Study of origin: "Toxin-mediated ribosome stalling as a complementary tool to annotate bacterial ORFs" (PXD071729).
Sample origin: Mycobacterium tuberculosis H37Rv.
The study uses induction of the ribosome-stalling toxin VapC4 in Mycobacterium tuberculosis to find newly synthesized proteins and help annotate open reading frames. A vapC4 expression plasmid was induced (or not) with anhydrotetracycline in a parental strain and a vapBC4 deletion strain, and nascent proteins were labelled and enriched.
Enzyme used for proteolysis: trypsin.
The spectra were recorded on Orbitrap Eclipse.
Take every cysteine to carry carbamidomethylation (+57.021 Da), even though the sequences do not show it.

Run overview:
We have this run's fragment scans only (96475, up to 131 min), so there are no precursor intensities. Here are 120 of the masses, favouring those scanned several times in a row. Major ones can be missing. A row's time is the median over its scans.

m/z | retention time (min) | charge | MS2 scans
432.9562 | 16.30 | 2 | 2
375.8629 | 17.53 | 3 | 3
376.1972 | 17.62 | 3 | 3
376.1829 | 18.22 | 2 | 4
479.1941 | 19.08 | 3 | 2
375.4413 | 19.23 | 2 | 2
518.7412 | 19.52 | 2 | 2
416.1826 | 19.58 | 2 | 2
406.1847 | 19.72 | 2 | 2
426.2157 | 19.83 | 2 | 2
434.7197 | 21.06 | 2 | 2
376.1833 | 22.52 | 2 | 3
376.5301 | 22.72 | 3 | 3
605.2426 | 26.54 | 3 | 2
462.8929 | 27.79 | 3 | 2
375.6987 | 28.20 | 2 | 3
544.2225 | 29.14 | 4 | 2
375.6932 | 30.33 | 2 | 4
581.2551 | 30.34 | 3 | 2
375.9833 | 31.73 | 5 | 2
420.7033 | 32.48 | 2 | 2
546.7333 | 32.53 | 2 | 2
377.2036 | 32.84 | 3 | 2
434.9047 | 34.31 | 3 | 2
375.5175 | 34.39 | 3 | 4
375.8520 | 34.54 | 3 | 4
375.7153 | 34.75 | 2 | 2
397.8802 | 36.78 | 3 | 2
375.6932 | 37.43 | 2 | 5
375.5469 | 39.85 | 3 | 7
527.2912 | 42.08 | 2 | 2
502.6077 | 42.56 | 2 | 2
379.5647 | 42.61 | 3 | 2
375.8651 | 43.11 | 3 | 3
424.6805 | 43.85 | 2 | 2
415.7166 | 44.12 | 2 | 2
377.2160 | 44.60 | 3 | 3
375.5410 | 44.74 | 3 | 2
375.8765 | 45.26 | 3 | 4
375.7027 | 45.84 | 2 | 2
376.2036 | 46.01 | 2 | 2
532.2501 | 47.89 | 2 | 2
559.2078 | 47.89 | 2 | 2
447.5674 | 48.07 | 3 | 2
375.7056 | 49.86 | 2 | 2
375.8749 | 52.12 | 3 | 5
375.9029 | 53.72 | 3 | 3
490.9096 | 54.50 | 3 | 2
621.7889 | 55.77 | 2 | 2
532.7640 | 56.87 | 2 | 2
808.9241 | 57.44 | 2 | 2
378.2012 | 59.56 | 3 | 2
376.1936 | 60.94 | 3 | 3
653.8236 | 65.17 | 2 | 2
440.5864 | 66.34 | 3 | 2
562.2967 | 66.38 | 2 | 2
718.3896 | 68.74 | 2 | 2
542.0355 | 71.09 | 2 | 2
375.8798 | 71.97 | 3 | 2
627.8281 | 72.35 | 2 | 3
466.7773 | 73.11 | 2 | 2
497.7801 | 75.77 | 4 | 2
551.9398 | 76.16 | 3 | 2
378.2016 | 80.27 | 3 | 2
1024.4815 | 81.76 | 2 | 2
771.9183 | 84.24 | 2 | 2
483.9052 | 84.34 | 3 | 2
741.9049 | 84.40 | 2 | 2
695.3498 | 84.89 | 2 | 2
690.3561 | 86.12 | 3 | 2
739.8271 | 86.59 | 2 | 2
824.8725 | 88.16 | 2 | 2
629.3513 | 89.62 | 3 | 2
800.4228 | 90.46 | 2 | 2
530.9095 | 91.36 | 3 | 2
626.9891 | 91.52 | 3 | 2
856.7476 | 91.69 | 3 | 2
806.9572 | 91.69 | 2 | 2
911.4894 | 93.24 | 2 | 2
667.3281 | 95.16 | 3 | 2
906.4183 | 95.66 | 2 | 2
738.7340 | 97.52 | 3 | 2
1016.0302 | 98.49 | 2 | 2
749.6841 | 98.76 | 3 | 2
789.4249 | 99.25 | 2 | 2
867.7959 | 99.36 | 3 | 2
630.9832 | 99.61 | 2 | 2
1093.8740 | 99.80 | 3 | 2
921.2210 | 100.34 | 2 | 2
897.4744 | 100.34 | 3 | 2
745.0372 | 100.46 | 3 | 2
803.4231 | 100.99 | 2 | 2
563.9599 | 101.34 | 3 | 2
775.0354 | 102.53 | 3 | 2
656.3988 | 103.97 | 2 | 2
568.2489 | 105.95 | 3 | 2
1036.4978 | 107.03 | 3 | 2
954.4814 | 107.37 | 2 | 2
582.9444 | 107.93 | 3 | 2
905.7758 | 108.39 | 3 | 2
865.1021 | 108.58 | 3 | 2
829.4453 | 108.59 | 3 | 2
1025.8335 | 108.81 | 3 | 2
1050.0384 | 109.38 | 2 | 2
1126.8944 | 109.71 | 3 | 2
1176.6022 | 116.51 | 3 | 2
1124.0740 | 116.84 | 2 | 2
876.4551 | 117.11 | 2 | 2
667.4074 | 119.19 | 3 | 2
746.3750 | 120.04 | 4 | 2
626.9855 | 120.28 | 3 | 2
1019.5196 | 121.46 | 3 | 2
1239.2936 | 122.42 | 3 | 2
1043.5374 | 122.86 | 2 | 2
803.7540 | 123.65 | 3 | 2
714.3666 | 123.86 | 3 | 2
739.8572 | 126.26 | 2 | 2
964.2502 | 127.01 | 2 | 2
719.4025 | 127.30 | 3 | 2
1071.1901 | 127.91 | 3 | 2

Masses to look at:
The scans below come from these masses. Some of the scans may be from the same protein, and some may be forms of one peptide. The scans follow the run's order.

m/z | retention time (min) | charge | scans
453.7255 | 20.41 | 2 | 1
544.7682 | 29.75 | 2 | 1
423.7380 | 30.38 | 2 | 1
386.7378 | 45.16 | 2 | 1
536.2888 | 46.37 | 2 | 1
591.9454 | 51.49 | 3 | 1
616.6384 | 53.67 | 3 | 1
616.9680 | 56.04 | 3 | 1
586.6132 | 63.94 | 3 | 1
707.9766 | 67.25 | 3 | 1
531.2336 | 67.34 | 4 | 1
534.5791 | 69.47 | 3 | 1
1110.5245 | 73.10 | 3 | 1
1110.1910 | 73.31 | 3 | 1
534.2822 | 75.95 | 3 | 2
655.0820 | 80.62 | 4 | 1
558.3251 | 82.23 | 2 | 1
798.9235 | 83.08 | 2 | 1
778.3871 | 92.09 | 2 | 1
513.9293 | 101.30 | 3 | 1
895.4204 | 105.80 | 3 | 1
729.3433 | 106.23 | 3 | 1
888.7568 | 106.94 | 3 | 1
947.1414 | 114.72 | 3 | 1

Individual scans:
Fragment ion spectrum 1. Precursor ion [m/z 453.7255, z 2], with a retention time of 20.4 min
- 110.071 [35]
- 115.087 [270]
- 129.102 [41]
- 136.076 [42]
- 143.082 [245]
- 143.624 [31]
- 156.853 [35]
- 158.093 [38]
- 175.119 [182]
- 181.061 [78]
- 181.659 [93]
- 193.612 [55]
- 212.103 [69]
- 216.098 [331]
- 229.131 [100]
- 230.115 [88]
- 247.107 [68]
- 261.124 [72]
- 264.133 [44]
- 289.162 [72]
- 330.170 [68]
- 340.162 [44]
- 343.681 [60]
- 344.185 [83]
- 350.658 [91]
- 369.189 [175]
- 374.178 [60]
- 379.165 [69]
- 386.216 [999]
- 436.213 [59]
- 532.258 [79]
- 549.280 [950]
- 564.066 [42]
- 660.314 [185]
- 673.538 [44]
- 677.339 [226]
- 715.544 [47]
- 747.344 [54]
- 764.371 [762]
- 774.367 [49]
Proposed peptides:
#1 AASQYPNR	0.99
Peak assignments:
y1: 175.119
y2: 289.162
y3: 386.216
y4: 549.280
y5: 677.339
y6: 764.371
b2: 143.082
b3: 230.115
y1-NH3: 158.093
y3-NH3: 369.189
y4-NH3: 532.258
y5-NH3: 660.314
y6-NH3: 747.344
y6-NH3++: 374.178
b3-H2O: 212.103
b4-H2O: 340.162
a2: 115.087
int. SQ: 216.098
int. YP: 261.124
int. SQY: 379.165
Y immonium: 136.076

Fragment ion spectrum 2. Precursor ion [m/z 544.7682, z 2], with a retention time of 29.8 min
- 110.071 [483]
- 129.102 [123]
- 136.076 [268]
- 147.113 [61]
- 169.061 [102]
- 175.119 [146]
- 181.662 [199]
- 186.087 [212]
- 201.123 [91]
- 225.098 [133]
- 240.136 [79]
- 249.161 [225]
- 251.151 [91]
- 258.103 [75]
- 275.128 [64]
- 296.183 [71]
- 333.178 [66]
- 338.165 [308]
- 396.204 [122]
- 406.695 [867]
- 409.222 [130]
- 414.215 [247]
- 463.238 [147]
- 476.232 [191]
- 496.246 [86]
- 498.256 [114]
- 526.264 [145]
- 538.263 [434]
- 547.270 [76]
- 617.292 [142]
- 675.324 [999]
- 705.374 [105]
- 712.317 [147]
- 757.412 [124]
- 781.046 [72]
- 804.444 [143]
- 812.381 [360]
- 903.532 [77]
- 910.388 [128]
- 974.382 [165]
Proposed peptides:
#1 YLHHEFSR	0.99
Peak assignments:
y1: 175.119
y3: 409.222
y4: 538.263
y5: 675.324
y5++: 338.165
y6: 812.381
y6++: 406.695
y7++: 463.238
b3: 414.215
b3-H2O: 396.204
a2: 249.161
int. LH: 251.151
int. HH: 275.128
H immonium: 110.071
Y immonium: 136.076

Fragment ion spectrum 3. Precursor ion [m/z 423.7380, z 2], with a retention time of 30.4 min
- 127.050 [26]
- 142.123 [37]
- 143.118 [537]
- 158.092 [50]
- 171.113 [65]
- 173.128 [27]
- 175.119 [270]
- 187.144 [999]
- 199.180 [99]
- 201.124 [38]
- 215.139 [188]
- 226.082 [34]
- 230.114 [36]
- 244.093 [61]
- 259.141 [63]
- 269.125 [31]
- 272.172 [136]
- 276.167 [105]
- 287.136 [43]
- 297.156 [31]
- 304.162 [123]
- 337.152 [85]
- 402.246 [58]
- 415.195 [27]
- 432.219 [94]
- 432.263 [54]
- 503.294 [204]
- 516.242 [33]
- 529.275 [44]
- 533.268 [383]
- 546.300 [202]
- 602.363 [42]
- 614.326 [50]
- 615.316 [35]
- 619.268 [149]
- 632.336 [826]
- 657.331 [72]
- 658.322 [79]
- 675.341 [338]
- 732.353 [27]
Proposed peptides:
#1 TIVTGAER	0.99
Peak assignments:
y1: 175.119
y2: 304.162
y4: 432.219
y5: 533.268
y6: 632.336
b2: 215.139
y1-NH3: 158.092
y2-NH3: 287.136
y4-NH3: 415.195
y5-NH3: 516.242
y6-H2O: 614.326
y6-NH3: 615.316
a2: 187.144
int. VT-CO: 173.128
int. VT: 201.124
int. TGA: 230.114

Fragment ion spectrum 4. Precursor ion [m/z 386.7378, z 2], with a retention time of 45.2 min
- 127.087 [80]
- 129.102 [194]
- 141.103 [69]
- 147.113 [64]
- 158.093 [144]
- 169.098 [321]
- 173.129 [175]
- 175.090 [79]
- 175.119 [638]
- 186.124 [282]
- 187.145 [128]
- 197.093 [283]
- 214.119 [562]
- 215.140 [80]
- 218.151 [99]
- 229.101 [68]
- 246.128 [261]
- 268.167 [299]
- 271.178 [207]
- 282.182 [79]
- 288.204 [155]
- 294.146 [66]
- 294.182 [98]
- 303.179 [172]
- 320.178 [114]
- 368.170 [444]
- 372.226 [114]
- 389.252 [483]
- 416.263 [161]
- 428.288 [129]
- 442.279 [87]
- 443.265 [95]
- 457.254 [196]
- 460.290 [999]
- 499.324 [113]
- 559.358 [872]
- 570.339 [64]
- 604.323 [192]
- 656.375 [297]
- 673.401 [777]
Proposed peptides:
#1 VNVATLR	0.99
Peak assignments:
y1: 175.119
y2: 288.204
y3: 389.252
y4: 460.290
y5: 559.358
y6: 673.401
b2: 214.119
y1-NH3: 158.093
y2-NH3: 271.178
y3-NH3: 372.226
y4-H2O: 442.279
y4-NH3: 443.265
y6-NH3: 656.375
b2-NH3: 197.093
a2: 186.124
int. TL-CO: 187.145
int. TL: 215.140

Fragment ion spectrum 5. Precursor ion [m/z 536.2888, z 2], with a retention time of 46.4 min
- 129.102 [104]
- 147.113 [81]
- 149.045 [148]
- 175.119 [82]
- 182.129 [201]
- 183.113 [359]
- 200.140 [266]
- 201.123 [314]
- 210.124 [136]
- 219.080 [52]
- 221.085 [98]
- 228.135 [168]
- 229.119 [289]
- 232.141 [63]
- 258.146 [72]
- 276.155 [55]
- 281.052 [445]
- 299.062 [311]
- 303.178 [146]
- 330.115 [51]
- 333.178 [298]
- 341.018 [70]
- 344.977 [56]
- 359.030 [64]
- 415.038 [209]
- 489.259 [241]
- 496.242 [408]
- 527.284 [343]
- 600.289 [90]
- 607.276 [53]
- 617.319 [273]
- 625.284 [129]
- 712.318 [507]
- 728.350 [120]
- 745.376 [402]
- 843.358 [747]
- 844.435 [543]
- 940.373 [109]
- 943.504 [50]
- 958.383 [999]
Proposed peptides:
#1 QVVQQWAGR	0.99
Peak assignments:
y1: 175.119
y2: 232.141
y3: 303.178
y4: 489.259
y5: 617.319
y6: 745.376
y8: 943.504
b2: 228.135
y5-NH3: 600.289
y6-NH3: 728.350
b2-H2O: 210.124
a2: 200.140
precursor-H2O++: 527.284
Looks chimeric with: IDMSEYGEK (2+, m/z 536.24): y1 147.113, b2 229.119, y2 276.155, y3 333.178, y4 496.242, y5 625.284, y6 712.318, y7 843.358, y8 958.383

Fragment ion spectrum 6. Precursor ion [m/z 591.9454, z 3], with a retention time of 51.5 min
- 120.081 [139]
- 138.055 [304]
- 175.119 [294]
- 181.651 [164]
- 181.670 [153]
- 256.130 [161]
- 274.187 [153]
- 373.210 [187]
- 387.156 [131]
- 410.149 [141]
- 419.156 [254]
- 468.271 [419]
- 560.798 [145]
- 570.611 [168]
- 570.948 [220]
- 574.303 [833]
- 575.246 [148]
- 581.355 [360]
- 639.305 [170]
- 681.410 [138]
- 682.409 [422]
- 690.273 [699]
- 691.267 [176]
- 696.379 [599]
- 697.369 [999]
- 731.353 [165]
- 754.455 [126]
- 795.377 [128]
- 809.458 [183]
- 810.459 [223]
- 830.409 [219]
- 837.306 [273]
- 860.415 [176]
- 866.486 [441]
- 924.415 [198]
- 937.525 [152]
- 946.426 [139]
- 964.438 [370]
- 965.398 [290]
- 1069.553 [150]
Proposed peptides:
#1 RTSDDDM[Oxidation]AGLDLGHVR	0.99
Peak assignments:
y1: 175.119
y2: 274.187
y4: 468.271
y5: 581.355
y6: 696.379
y7: 809.458
y8: 866.486
y9: 937.525
b5: 575.246
b6: 690.273
b7: 837.306
b7++: 419.156
b7-H2O++: 410.149
precursor-CH4SO+++: 570.611
precursor-CH4SO+++ isotope: 570.948

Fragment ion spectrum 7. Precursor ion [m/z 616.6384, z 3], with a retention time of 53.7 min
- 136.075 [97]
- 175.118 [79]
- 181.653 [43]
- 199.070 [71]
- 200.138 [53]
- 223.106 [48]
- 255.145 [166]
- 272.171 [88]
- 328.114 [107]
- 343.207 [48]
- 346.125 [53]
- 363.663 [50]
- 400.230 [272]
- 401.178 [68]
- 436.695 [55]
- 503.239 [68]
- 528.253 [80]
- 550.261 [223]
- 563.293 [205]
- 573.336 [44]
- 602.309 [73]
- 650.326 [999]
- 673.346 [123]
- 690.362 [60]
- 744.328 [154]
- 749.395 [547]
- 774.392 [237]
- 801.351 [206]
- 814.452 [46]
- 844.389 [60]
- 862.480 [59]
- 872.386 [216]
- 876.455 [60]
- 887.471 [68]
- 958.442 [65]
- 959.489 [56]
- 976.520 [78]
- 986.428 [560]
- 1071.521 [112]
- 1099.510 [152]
Proposed peptides:
#1 RAENGSEGANLVSYGAPR	0.99
Peak assignments:
y1: 175.118
y2: 272.171
y3: 343.207
y4: 400.230
y5: 563.293
y6: 650.326
y7: 749.395
y8: 862.480
y9: 976.520
b5: 528.253
b7: 744.328
b8: 801.351
b8++: 401.178
b9: 872.386
b9++: 436.695
b10: 986.428
b11: 1099.510
b11++: 550.261
y2-NH3: 255.145
y9-NH3: 959.489
b7-H2O++: 363.663
a9: 844.389
a11: 1071.521
Y immonium: 136.075

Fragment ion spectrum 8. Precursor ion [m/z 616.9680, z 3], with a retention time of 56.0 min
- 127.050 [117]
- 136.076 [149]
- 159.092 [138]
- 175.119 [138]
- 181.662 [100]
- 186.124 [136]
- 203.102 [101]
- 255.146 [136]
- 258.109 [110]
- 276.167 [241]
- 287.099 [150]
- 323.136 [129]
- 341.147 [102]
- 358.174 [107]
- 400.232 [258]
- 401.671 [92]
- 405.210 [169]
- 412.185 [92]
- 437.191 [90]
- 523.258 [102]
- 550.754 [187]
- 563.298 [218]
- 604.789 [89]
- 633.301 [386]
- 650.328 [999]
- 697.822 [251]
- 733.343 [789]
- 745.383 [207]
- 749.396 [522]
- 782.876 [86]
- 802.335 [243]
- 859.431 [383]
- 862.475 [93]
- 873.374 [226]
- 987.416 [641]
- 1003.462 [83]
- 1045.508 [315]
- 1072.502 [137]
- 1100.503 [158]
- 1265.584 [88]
Relative to scan 7, this peptide measures about 0.99 Da heavier. The peaks in common include scan 7's y1, y4, y5, y6, y7 and y8. Moved by the same mass, divided by the ion's charge: that scan's b8 to 802.335, b8++ to 401.671, b9 to 873.374, b9++ to 437.191, b10 to 987.416.
Proposed peptides:
#1 RAEN[Deamidated]GSEGANLVSYGAPR	0.90
Peak assignments:
y1: 175.119
y4: 400.232
y5: 563.298
y6: 650.328
y7: 749.396
y8: 862.475
b8: 802.335
b8++: 401.671
b9: 873.374
b9++: 437.191
b10: 987.416
b11: 1100.503
b11++: 550.754
y2-NH3: 255.146
y6-NH3: 633.301
a11: 1072.502
int. EGA: 258.109
Y immonium: 136.076

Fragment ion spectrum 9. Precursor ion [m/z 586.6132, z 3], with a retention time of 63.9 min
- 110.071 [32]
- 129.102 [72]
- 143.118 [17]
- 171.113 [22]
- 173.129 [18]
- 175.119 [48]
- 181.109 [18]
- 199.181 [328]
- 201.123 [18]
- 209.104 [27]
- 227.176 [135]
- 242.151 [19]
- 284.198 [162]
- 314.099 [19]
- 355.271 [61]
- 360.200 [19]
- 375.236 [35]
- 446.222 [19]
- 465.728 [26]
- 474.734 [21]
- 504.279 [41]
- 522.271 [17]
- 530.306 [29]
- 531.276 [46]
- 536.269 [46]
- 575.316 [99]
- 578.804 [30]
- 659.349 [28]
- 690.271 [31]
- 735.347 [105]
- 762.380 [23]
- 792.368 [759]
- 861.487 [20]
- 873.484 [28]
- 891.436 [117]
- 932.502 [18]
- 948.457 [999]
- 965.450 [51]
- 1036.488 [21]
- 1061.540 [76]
Proposed peptides:
#1 RTSDDDMAGLDLGHVR	0.60
#2 other	0.40
Peak assignments:
y1: 175.119
b6: 690.271
b15++: 792.368
int. AGL: 242.151
H immonium: 110.071

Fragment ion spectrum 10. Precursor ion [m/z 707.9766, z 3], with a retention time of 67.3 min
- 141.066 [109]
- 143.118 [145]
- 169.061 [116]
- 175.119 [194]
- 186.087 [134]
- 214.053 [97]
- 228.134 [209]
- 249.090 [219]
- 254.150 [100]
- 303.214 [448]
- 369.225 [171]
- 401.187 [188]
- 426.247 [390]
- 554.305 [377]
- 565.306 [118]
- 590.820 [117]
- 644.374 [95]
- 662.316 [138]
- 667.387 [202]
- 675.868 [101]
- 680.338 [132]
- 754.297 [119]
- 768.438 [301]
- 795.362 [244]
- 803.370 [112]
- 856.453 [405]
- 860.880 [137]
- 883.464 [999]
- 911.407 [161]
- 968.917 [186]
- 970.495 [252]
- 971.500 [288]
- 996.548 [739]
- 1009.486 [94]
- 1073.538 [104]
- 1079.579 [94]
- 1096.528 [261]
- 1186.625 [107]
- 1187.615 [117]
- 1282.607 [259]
Proposed peptides:
#1 ANDTDDAHWSTIDDFDKR	0.99
Peak assignments:
y1: 175.119
y2: 303.214
y4: 565.306
y5: 680.338
y6: 795.362
y8: 1009.486
y9: 1096.528
y10: 1282.607
y13++: 803.370
y14++: 860.880
y15++: 911.407
y16++: 968.917
b2: 186.087
y5-H2O: 662.316
b2-NH3: 169.061
Looks chimeric with: GITM[Oxidation]IDTIQGPPR (2+, m/z 707.87): y3 369.225, y4 426.247, y5 554.305, y6 667.387, y7 768.438, y8 883.464, y9 996.548

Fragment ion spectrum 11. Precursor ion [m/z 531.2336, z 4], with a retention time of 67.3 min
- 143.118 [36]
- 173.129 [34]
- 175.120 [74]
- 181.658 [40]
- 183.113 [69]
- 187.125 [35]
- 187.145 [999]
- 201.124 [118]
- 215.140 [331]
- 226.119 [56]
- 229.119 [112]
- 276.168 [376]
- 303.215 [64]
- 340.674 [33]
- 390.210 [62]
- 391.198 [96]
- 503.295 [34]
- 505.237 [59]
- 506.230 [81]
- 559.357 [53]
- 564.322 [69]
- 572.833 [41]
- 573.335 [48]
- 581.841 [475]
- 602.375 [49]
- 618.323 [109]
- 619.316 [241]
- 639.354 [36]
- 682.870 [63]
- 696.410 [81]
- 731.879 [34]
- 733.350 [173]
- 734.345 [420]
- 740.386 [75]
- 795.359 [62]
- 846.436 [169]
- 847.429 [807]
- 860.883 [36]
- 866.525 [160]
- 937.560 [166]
The same neutral mass as scan 10, at another charge and at about the same time. Recurring here: that scan's y1, y2, y6 and y14++.
Proposed peptides:
#1 ANDTDDAHWSTIDDFDKR	0.90
Peak assignments:
y1: 175.120
y2: 303.215
y5++: 340.674
y6: 795.359
y14++: 860.883
Looks chimeric with: TLLDIDNTR (2+, m/z 530.79): b2 215.140, y2 276.168, y3 390.210, y4 505.237, y5 618.323, y6 733.350, y7 846.436

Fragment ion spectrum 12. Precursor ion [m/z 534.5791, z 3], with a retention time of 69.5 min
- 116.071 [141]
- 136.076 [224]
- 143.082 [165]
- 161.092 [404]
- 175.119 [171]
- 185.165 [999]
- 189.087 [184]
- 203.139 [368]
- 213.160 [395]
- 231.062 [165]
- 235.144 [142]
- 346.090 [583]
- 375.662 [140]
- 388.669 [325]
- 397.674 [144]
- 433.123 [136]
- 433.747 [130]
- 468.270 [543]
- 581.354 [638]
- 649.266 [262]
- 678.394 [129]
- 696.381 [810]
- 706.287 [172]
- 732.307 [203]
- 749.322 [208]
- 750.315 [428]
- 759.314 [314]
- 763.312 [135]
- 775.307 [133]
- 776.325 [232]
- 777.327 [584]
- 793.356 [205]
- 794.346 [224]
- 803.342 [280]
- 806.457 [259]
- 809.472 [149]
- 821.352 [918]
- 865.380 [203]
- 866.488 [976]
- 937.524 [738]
Against scan 6, this peptide measures about 172.10 Da lighter. The peaks in common include that scan's y1, y4, y5, y6, y7, y8 and y9.
Proposed peptides:
#1 TSDDDMAGLDLGHVR	0.99
Peak assignments:
y1: 175.119
y4: 468.270
y5: 581.354
y6: 696.381
y7: 809.472
y8: 866.488
y8++: 433.747
y9: 937.524
b2: 189.087
a2: 161.092
int. DDD: 346.090
int. SDDD: 433.123

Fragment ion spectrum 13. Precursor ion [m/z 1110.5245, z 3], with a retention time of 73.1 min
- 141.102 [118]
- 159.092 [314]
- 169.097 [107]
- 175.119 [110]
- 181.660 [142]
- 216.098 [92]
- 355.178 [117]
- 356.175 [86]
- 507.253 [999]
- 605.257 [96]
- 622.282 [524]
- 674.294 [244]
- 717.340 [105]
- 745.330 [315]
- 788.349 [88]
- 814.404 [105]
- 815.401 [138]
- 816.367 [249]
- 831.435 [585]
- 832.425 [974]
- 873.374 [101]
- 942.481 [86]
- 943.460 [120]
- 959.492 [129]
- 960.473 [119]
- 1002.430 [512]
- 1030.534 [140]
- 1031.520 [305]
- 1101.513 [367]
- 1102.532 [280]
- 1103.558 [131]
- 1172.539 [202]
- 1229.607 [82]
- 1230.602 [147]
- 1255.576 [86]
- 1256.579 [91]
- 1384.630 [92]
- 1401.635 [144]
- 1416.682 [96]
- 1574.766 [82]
Proposed peptides:
#1 TNSSFHAAGEVATQPAWGTGEQAAQPLN[Deamidated]GSTSR	0.98
Peak assignments:
y1: 175.119
y5: 507.253
y6: 622.282
y8: 832.425
y9: 960.473
y10: 1031.520
y11: 1102.532
y12: 1230.602
y14: 1416.682
y16: 1574.766
b2: 216.098
b6: 674.294
b7: 745.330
b8: 816.367
b9: 873.374
b10: 1002.430
b11: 1101.513
b12: 1172.539
b14: 1401.635
y6-NH3: 605.257
y7-H2O: 717.340
y8-H2O: 814.404
y8-NH3: 815.401
y9-H2O: 942.481
y9-NH3: 943.460
b13-H2O: 1255.576
b13-NH3: 1256.579
b14-NH3: 1384.630
int. PA-CO: 141.102
int. PA: 169.097
int. PAW: 355.178
int. FHA: 356.175
W immonium: 159.092

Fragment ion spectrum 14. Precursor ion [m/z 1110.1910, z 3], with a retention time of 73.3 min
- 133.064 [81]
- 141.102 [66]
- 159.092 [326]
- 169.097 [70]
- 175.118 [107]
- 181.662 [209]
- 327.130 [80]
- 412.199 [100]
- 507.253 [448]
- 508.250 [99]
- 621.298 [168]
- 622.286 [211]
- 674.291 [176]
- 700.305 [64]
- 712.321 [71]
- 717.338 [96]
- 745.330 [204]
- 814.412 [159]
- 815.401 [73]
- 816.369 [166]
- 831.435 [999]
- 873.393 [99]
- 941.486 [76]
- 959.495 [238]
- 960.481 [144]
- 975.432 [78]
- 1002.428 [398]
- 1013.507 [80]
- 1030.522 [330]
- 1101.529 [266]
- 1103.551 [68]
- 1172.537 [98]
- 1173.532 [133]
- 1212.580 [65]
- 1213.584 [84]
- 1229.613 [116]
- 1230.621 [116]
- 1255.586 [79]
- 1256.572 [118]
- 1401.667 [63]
Relative to scan 13, this peptide measures about 1.00 Da lighter. The peaks in common include that scan's b6, b7, b8, b9, b10, b12, y1 and y5. Shifted by that mass: scan 13's y8 to 831.435, y10 to 1030.522, y12 to 1229.613.
Proposed peptides:
#1 TNSSFHAAGEVATQPAWGTGEQAAQPLNGSTSR	0.90
Peak assignments:
y1: 175.118
y5: 507.253
y6: 621.298
y8: 831.435
y9: 959.495
y10: 1030.522
y12: 1229.613
b6: 674.291
b7: 745.330
b8: 816.369
b9: 873.393
b10: 1002.428
b12: 1172.537
y8-NH3: 814.412
y9-H2O: 941.486
y10-NH3: 1013.507
b13-H2O: 1255.586
b13-NH3: 1256.572
a7: 717.338
int. PA-CO: 141.102
int. PA: 169.097
int. PAWG: 412.199
W immonium: 159.092
b12 isotope: 1173.532
y12 isotope: 1230.621

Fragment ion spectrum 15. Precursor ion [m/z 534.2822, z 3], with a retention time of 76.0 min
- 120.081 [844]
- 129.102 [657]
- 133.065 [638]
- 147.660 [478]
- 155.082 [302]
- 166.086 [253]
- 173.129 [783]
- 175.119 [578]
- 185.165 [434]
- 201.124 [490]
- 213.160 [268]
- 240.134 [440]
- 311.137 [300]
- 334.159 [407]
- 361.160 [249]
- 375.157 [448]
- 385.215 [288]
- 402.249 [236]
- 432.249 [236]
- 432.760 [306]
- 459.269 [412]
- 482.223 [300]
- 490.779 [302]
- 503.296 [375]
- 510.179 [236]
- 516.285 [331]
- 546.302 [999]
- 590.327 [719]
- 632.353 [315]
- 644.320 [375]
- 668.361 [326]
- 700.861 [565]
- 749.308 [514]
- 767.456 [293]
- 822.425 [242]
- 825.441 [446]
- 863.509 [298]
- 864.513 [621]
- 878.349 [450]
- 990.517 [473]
Proposed peptides:
#1 LVTPSPGTSEGPW[Trp->Kynurenin]LR	0.35
#2 SLLDQEGRDDLALR	0.20
#3 other	0.45
Peak assignments, taking the likeliest candidate:
y1: 175.119
y5: 632.353
y12++: 644.320
b2: 213.160
b9-H2O: 822.425
a2: 185.165

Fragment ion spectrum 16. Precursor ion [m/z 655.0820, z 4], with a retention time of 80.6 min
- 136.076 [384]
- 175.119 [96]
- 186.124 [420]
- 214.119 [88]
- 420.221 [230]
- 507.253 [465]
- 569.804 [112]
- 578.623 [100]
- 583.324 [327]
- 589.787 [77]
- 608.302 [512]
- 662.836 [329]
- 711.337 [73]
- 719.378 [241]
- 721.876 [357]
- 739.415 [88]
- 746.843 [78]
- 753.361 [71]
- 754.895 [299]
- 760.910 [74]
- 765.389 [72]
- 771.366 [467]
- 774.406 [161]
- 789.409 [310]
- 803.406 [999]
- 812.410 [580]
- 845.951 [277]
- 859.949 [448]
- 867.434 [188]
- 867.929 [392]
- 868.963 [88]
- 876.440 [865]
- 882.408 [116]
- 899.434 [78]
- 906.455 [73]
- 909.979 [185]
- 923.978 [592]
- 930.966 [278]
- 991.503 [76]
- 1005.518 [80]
Proposed peptides:
#1 ALDPTRFERPSTAYLQYTSGSTR	0.90
Peak assignments:
y1: 175.119
y4: 420.221
y5: 507.253
y6: 608.302
y7: 771.366
b13++: 721.876
b14++: 803.406
b15++: 859.949
b16++: 923.978
b17++: 1005.518
y7-H2O: 753.361
Y immonium: 136.076

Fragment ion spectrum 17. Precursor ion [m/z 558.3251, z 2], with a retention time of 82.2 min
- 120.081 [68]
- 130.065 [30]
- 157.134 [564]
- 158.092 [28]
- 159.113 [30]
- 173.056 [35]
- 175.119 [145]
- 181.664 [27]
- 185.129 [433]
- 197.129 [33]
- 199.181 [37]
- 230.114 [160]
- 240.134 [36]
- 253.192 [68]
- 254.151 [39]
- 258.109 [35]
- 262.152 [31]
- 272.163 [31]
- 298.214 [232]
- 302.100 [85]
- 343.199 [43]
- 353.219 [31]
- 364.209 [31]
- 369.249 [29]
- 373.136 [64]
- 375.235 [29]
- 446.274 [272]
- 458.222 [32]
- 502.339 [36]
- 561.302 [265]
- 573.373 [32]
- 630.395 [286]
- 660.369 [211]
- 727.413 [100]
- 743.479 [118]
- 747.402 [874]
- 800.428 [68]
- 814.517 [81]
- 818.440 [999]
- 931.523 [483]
Proposed peptides:
#1 ALLASVDALSR	0.99
Peak assignments:
y1: 175.119
y2: 262.152
y3: 375.235
y4: 446.274
y5: 561.302
y6: 660.369
y7: 747.402
y8: 818.440
y9: 931.523
b2: 185.129
b3: 298.214
b4: 369.249
y1-NH3: 158.092
y8-H2O: 800.428
a2: 157.134
int. LAS-H2O: 254.151
int. LAS: 272.163
Looks chimeric with: DGEAIGALLTR (2+, m/z 558.31): b2 173.056, b3 302.100, b4 373.136, y4 502.339, y5 573.373, y6 630.395, y7 743.479, y8 814.517

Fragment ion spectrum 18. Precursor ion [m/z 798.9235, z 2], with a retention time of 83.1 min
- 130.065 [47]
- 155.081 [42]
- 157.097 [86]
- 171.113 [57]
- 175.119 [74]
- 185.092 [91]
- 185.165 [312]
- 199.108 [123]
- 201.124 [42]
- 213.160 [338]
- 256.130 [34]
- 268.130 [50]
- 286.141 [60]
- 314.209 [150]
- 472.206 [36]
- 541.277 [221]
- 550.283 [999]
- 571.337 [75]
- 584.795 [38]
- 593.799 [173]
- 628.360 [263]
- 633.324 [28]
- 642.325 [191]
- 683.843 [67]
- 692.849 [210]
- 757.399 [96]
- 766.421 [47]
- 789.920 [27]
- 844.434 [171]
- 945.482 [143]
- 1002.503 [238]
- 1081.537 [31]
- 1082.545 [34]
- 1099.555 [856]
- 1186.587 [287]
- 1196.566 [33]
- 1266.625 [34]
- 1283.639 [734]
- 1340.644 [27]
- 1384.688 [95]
Proposed peptides:
#1 LVTPSPGTSEGPWLR	0.99
Peak assignments:
y1: 175.119
y4: 571.337
y5: 628.360
y6: 757.399
y7: 844.434
y8: 945.482
y9: 1002.503
y10: 1099.555
y10++: 550.283
y11: 1186.587
y11++: 593.799
y12: 1283.639
y12++: 642.325
y13: 1384.688
y13++: 692.849
b2: 213.160
b3: 314.209
y10-H2O: 1081.537
y10-H2O++: 541.277
y11-H2O++: 584.795
y12-NH3: 1266.625
y12-H2O++: 633.324
y13-H2O++: 683.843
a2: 185.165
precursor-H2O++: 789.920
int. PG: 155.081
int. PS-CO: 157.097
int. TP-CO: 171.113
int. PS: 185.092
int. TP: 199.108
int. VT: 201.124
int. PGT: 256.130
int. TPS-H2O: 268.130
int. TPS: 286.141
int. PGTSE: 472.206
y10-H2O isotope: 1082.545

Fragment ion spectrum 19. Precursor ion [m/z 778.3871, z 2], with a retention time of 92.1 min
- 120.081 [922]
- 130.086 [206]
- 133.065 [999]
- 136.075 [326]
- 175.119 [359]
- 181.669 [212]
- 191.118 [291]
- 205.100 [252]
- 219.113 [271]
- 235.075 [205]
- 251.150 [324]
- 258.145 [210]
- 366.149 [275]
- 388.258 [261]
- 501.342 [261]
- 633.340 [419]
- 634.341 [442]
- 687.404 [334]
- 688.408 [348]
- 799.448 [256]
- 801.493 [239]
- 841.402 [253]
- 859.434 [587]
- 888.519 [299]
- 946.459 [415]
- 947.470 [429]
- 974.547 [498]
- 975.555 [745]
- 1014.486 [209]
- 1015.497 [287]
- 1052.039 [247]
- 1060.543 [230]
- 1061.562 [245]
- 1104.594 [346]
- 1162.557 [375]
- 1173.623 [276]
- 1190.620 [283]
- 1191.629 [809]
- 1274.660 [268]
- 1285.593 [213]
Proposed peptides:
#1 FAM[Oxidation]SESSLADLLQK	0.90
Peak assignments:
y3: 388.258
y4: 501.342
y6: 687.404
y9: 974.547
y11: 1190.620
b2: 219.113
b3: 366.149
y1-NH3: 130.086
y2-NH3: 258.145
a2: 191.118
F immonium: 120.081

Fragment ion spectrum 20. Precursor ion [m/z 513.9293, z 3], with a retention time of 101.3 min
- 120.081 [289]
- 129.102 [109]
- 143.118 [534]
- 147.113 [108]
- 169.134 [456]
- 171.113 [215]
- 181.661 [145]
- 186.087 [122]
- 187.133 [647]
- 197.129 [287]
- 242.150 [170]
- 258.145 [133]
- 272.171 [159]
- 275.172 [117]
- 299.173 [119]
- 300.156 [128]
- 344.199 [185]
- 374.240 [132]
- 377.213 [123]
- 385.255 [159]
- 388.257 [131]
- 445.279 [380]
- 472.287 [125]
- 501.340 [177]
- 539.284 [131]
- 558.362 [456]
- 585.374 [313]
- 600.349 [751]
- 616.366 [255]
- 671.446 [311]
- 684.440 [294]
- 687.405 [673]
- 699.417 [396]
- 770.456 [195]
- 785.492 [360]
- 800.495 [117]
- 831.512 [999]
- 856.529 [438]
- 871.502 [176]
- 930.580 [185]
Against scan 19, this peptide measures about 15.99 Da lighter. The peaks in common include that scan's y3, y4 and y6.
Proposed peptides:
#1 FAMSESSLADLLQK	0.99
Peak assignments:
y1: 147.113
y2: 275.172
y3: 388.257
y4: 501.340
y5: 616.366
y6: 687.405
y7: 800.495
y1-H2O: 129.102
y2-NH3: 258.145
F immonium: 120.081
Looks chimeric with: GLANLLANLK (2+, m/z 513.82): b2 171.113, b3 242.150, y3 374.240, y4 445.279, y5 558.362, y6 671.446, y7 785.492, y8 856.529

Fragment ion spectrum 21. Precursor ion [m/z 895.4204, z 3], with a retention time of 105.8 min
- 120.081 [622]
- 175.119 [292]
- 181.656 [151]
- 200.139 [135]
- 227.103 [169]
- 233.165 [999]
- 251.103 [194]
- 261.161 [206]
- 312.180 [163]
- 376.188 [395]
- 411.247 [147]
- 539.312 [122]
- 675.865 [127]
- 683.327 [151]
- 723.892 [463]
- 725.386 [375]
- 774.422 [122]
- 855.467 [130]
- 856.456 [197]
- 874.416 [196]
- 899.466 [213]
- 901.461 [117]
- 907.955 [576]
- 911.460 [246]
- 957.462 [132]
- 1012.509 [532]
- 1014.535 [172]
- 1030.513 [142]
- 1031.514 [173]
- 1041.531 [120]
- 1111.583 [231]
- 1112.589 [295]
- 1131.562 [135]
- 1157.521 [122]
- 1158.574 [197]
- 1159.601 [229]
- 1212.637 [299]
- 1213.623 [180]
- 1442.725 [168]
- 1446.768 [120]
Proposed peptides:
#1 FIDYDTDPAGFTETVTWWQVHR	0.99
Peak assignments:
y1: 175.119
y2: 312.180
y3: 411.247
y4: 539.312
y5: 725.386
y6: 911.460
y7: 1012.509
y8: 1111.583
y9: 1212.637
y11: 1442.725
y15++: 907.955
b2: 261.161
b3: 376.188
a2: 233.165
F immonium: 120.081
y8 isotope: 1112.589

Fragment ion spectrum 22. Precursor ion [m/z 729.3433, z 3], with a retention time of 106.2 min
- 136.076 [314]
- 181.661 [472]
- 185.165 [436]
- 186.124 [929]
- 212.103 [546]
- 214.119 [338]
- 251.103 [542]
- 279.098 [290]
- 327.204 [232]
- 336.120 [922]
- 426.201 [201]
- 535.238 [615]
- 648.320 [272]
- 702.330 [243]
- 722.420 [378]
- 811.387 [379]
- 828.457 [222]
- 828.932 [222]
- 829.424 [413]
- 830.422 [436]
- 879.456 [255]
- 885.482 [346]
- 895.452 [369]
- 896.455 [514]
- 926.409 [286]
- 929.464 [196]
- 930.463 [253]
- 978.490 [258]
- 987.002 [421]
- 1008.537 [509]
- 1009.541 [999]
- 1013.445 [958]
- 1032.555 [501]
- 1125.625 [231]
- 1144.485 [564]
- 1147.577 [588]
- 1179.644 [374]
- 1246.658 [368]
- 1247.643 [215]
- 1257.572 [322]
Proposed peptides:
#1 NVITNCVQLMSDYIGDSEK	0.99
Peak assignments:
y5: 535.238
y6: 648.320
y7: 811.387
y8: 926.409
y9: 1013.445
y10: 1144.485
y11: 1257.572
b2: 214.119
b3: 327.204
b6: 702.330
b8: 929.464
a2: 186.124
Y immonium: 136.076

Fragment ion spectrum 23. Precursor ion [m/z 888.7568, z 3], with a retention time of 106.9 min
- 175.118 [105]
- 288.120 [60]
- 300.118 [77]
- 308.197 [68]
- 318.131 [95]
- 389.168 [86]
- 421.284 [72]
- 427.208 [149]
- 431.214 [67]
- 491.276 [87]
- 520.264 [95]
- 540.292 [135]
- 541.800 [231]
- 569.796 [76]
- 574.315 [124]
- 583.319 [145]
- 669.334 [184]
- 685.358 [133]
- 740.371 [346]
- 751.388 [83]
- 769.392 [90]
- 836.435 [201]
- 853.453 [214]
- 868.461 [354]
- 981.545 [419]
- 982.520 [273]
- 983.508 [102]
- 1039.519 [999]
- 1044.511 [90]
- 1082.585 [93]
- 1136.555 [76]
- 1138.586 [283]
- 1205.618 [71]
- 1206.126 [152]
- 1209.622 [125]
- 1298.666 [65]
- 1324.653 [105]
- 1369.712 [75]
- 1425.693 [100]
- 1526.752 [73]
Proposed peptides:
#1 M[Oxidation]ENPAGTVGEIWVQGDNVGLGYWR	0.40
#2 other	0.60
Peak assignments:
y1: 175.118
y6: 751.388
y10: 1136.555
y19-H2O++: 1044.511

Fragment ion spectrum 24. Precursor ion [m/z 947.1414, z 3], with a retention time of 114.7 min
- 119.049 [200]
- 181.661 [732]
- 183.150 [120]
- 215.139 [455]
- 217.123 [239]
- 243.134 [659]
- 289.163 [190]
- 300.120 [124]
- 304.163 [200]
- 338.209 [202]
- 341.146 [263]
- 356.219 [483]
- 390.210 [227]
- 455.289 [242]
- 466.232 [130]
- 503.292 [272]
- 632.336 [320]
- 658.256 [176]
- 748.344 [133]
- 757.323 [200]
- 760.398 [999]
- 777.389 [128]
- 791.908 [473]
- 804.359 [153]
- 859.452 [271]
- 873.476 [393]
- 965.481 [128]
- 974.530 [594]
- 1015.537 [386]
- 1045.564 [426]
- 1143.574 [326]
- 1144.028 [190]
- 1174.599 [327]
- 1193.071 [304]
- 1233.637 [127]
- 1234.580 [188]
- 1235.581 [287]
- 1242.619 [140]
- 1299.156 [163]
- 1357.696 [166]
Proposed peptides:
#1 ELLVVDGANHYPEDIEATIQEITGGR	0.90
Peak assignments:
y3: 289.163
y4: 390.210
y5: 503.292
y6: 632.336
y7: 760.398
y8: 873.476
y9: 974.530
y10: 1045.564
y11: 1174.599
y22++: 1193.071
y23++: 1242.619
y24++: 1299.156
b2: 243.134
b3: 356.219
b4: 455.289
b3-H2O: 338.209
a2: 215.139

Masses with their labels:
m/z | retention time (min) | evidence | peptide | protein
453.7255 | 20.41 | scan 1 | AASQYPNR | fadD29
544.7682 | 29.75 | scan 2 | YLHHEFSR | fadD29
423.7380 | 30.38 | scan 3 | TIVTGAER | fadD29
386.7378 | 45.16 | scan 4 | VNVATLR | fadD29
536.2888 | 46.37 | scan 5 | QVVQQWAGR | Conserved protein (O06570)
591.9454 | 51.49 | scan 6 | RTSDDDM[Oxidation]AGLDLGHVR | fadD29
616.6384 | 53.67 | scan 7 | RAENGSEGANLVSYGAPR | fadD29
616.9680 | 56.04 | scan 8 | RAEN[Deamidated]GSEGANLVSYGAPR | fadD29
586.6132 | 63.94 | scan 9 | RTSDDDMAGLDLGHVR (uncertain) | fadD29, if the peptide is right
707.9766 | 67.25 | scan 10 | ANDTDDAHWSTIDDFDKR | parD2
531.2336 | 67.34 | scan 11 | ANDTDDAHWSTIDDFDKR | parD2
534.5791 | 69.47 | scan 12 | TSDDDMAGLDLGHVR | fadD29
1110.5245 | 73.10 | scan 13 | TNSSFHAAGEVATQPAWGTGEQAAQPLN[Deamidated]GSTSR | fadD29
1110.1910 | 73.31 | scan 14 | TNSSFHAAGEVATQPAWGTGEQAAQPLNGSTSR | fadD29
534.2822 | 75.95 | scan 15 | LVTPSPGTSEGPW[Trp->Kynurenin]LR (only a guess) | fadD29, if the peptide is right
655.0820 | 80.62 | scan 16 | ALDPTRFERPSTAYLQYTSGSTR | fadD29
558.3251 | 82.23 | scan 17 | ALLASVDALSR | parD2
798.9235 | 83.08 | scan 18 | LVTPSPGTSEGPWLR | fadD29
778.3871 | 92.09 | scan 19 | FAM[Oxidation]SESSLADLLQK | fadD29
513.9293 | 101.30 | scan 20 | FAMSESSLADLLQK | fadD29
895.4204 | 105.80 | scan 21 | FIDYDTDPAGFTETVTWWQVHR | fadD29
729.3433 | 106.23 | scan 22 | NVITNCVQLMSDYIGDSEK | fadD29
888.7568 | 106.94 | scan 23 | M[Oxidation]ENPAGTVGEIWVQGDNVGLGYWR (only a guess) | fadD29, if the peptide is right
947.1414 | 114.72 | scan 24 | ELLVVDGANHYPEDIEATIQEITGGR | fadD29

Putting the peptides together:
- Scans 1, 2, 3, 4, 6, 7, 8, 12, 13, 14, 16, 18, 19, 20, 21, 22 and 24: 14 peptides of 4-hydroxyphenylalkanoate adenylyltransferase (fadD29, P95141). These scans cover residues 3-57, 62-83, 194-216, 227-245, 316-346, 401-418, 467-481, 501-526 and 607-614 of its 619 residues. Scans 9, 15 and 23 may belong here too.
- Scans 10, 11 and 17: 2 peptides of Antitoxin ParD2 (parD2, P9WJ75). These scans cover residues 6-16 and 48-65 of its 71 residues.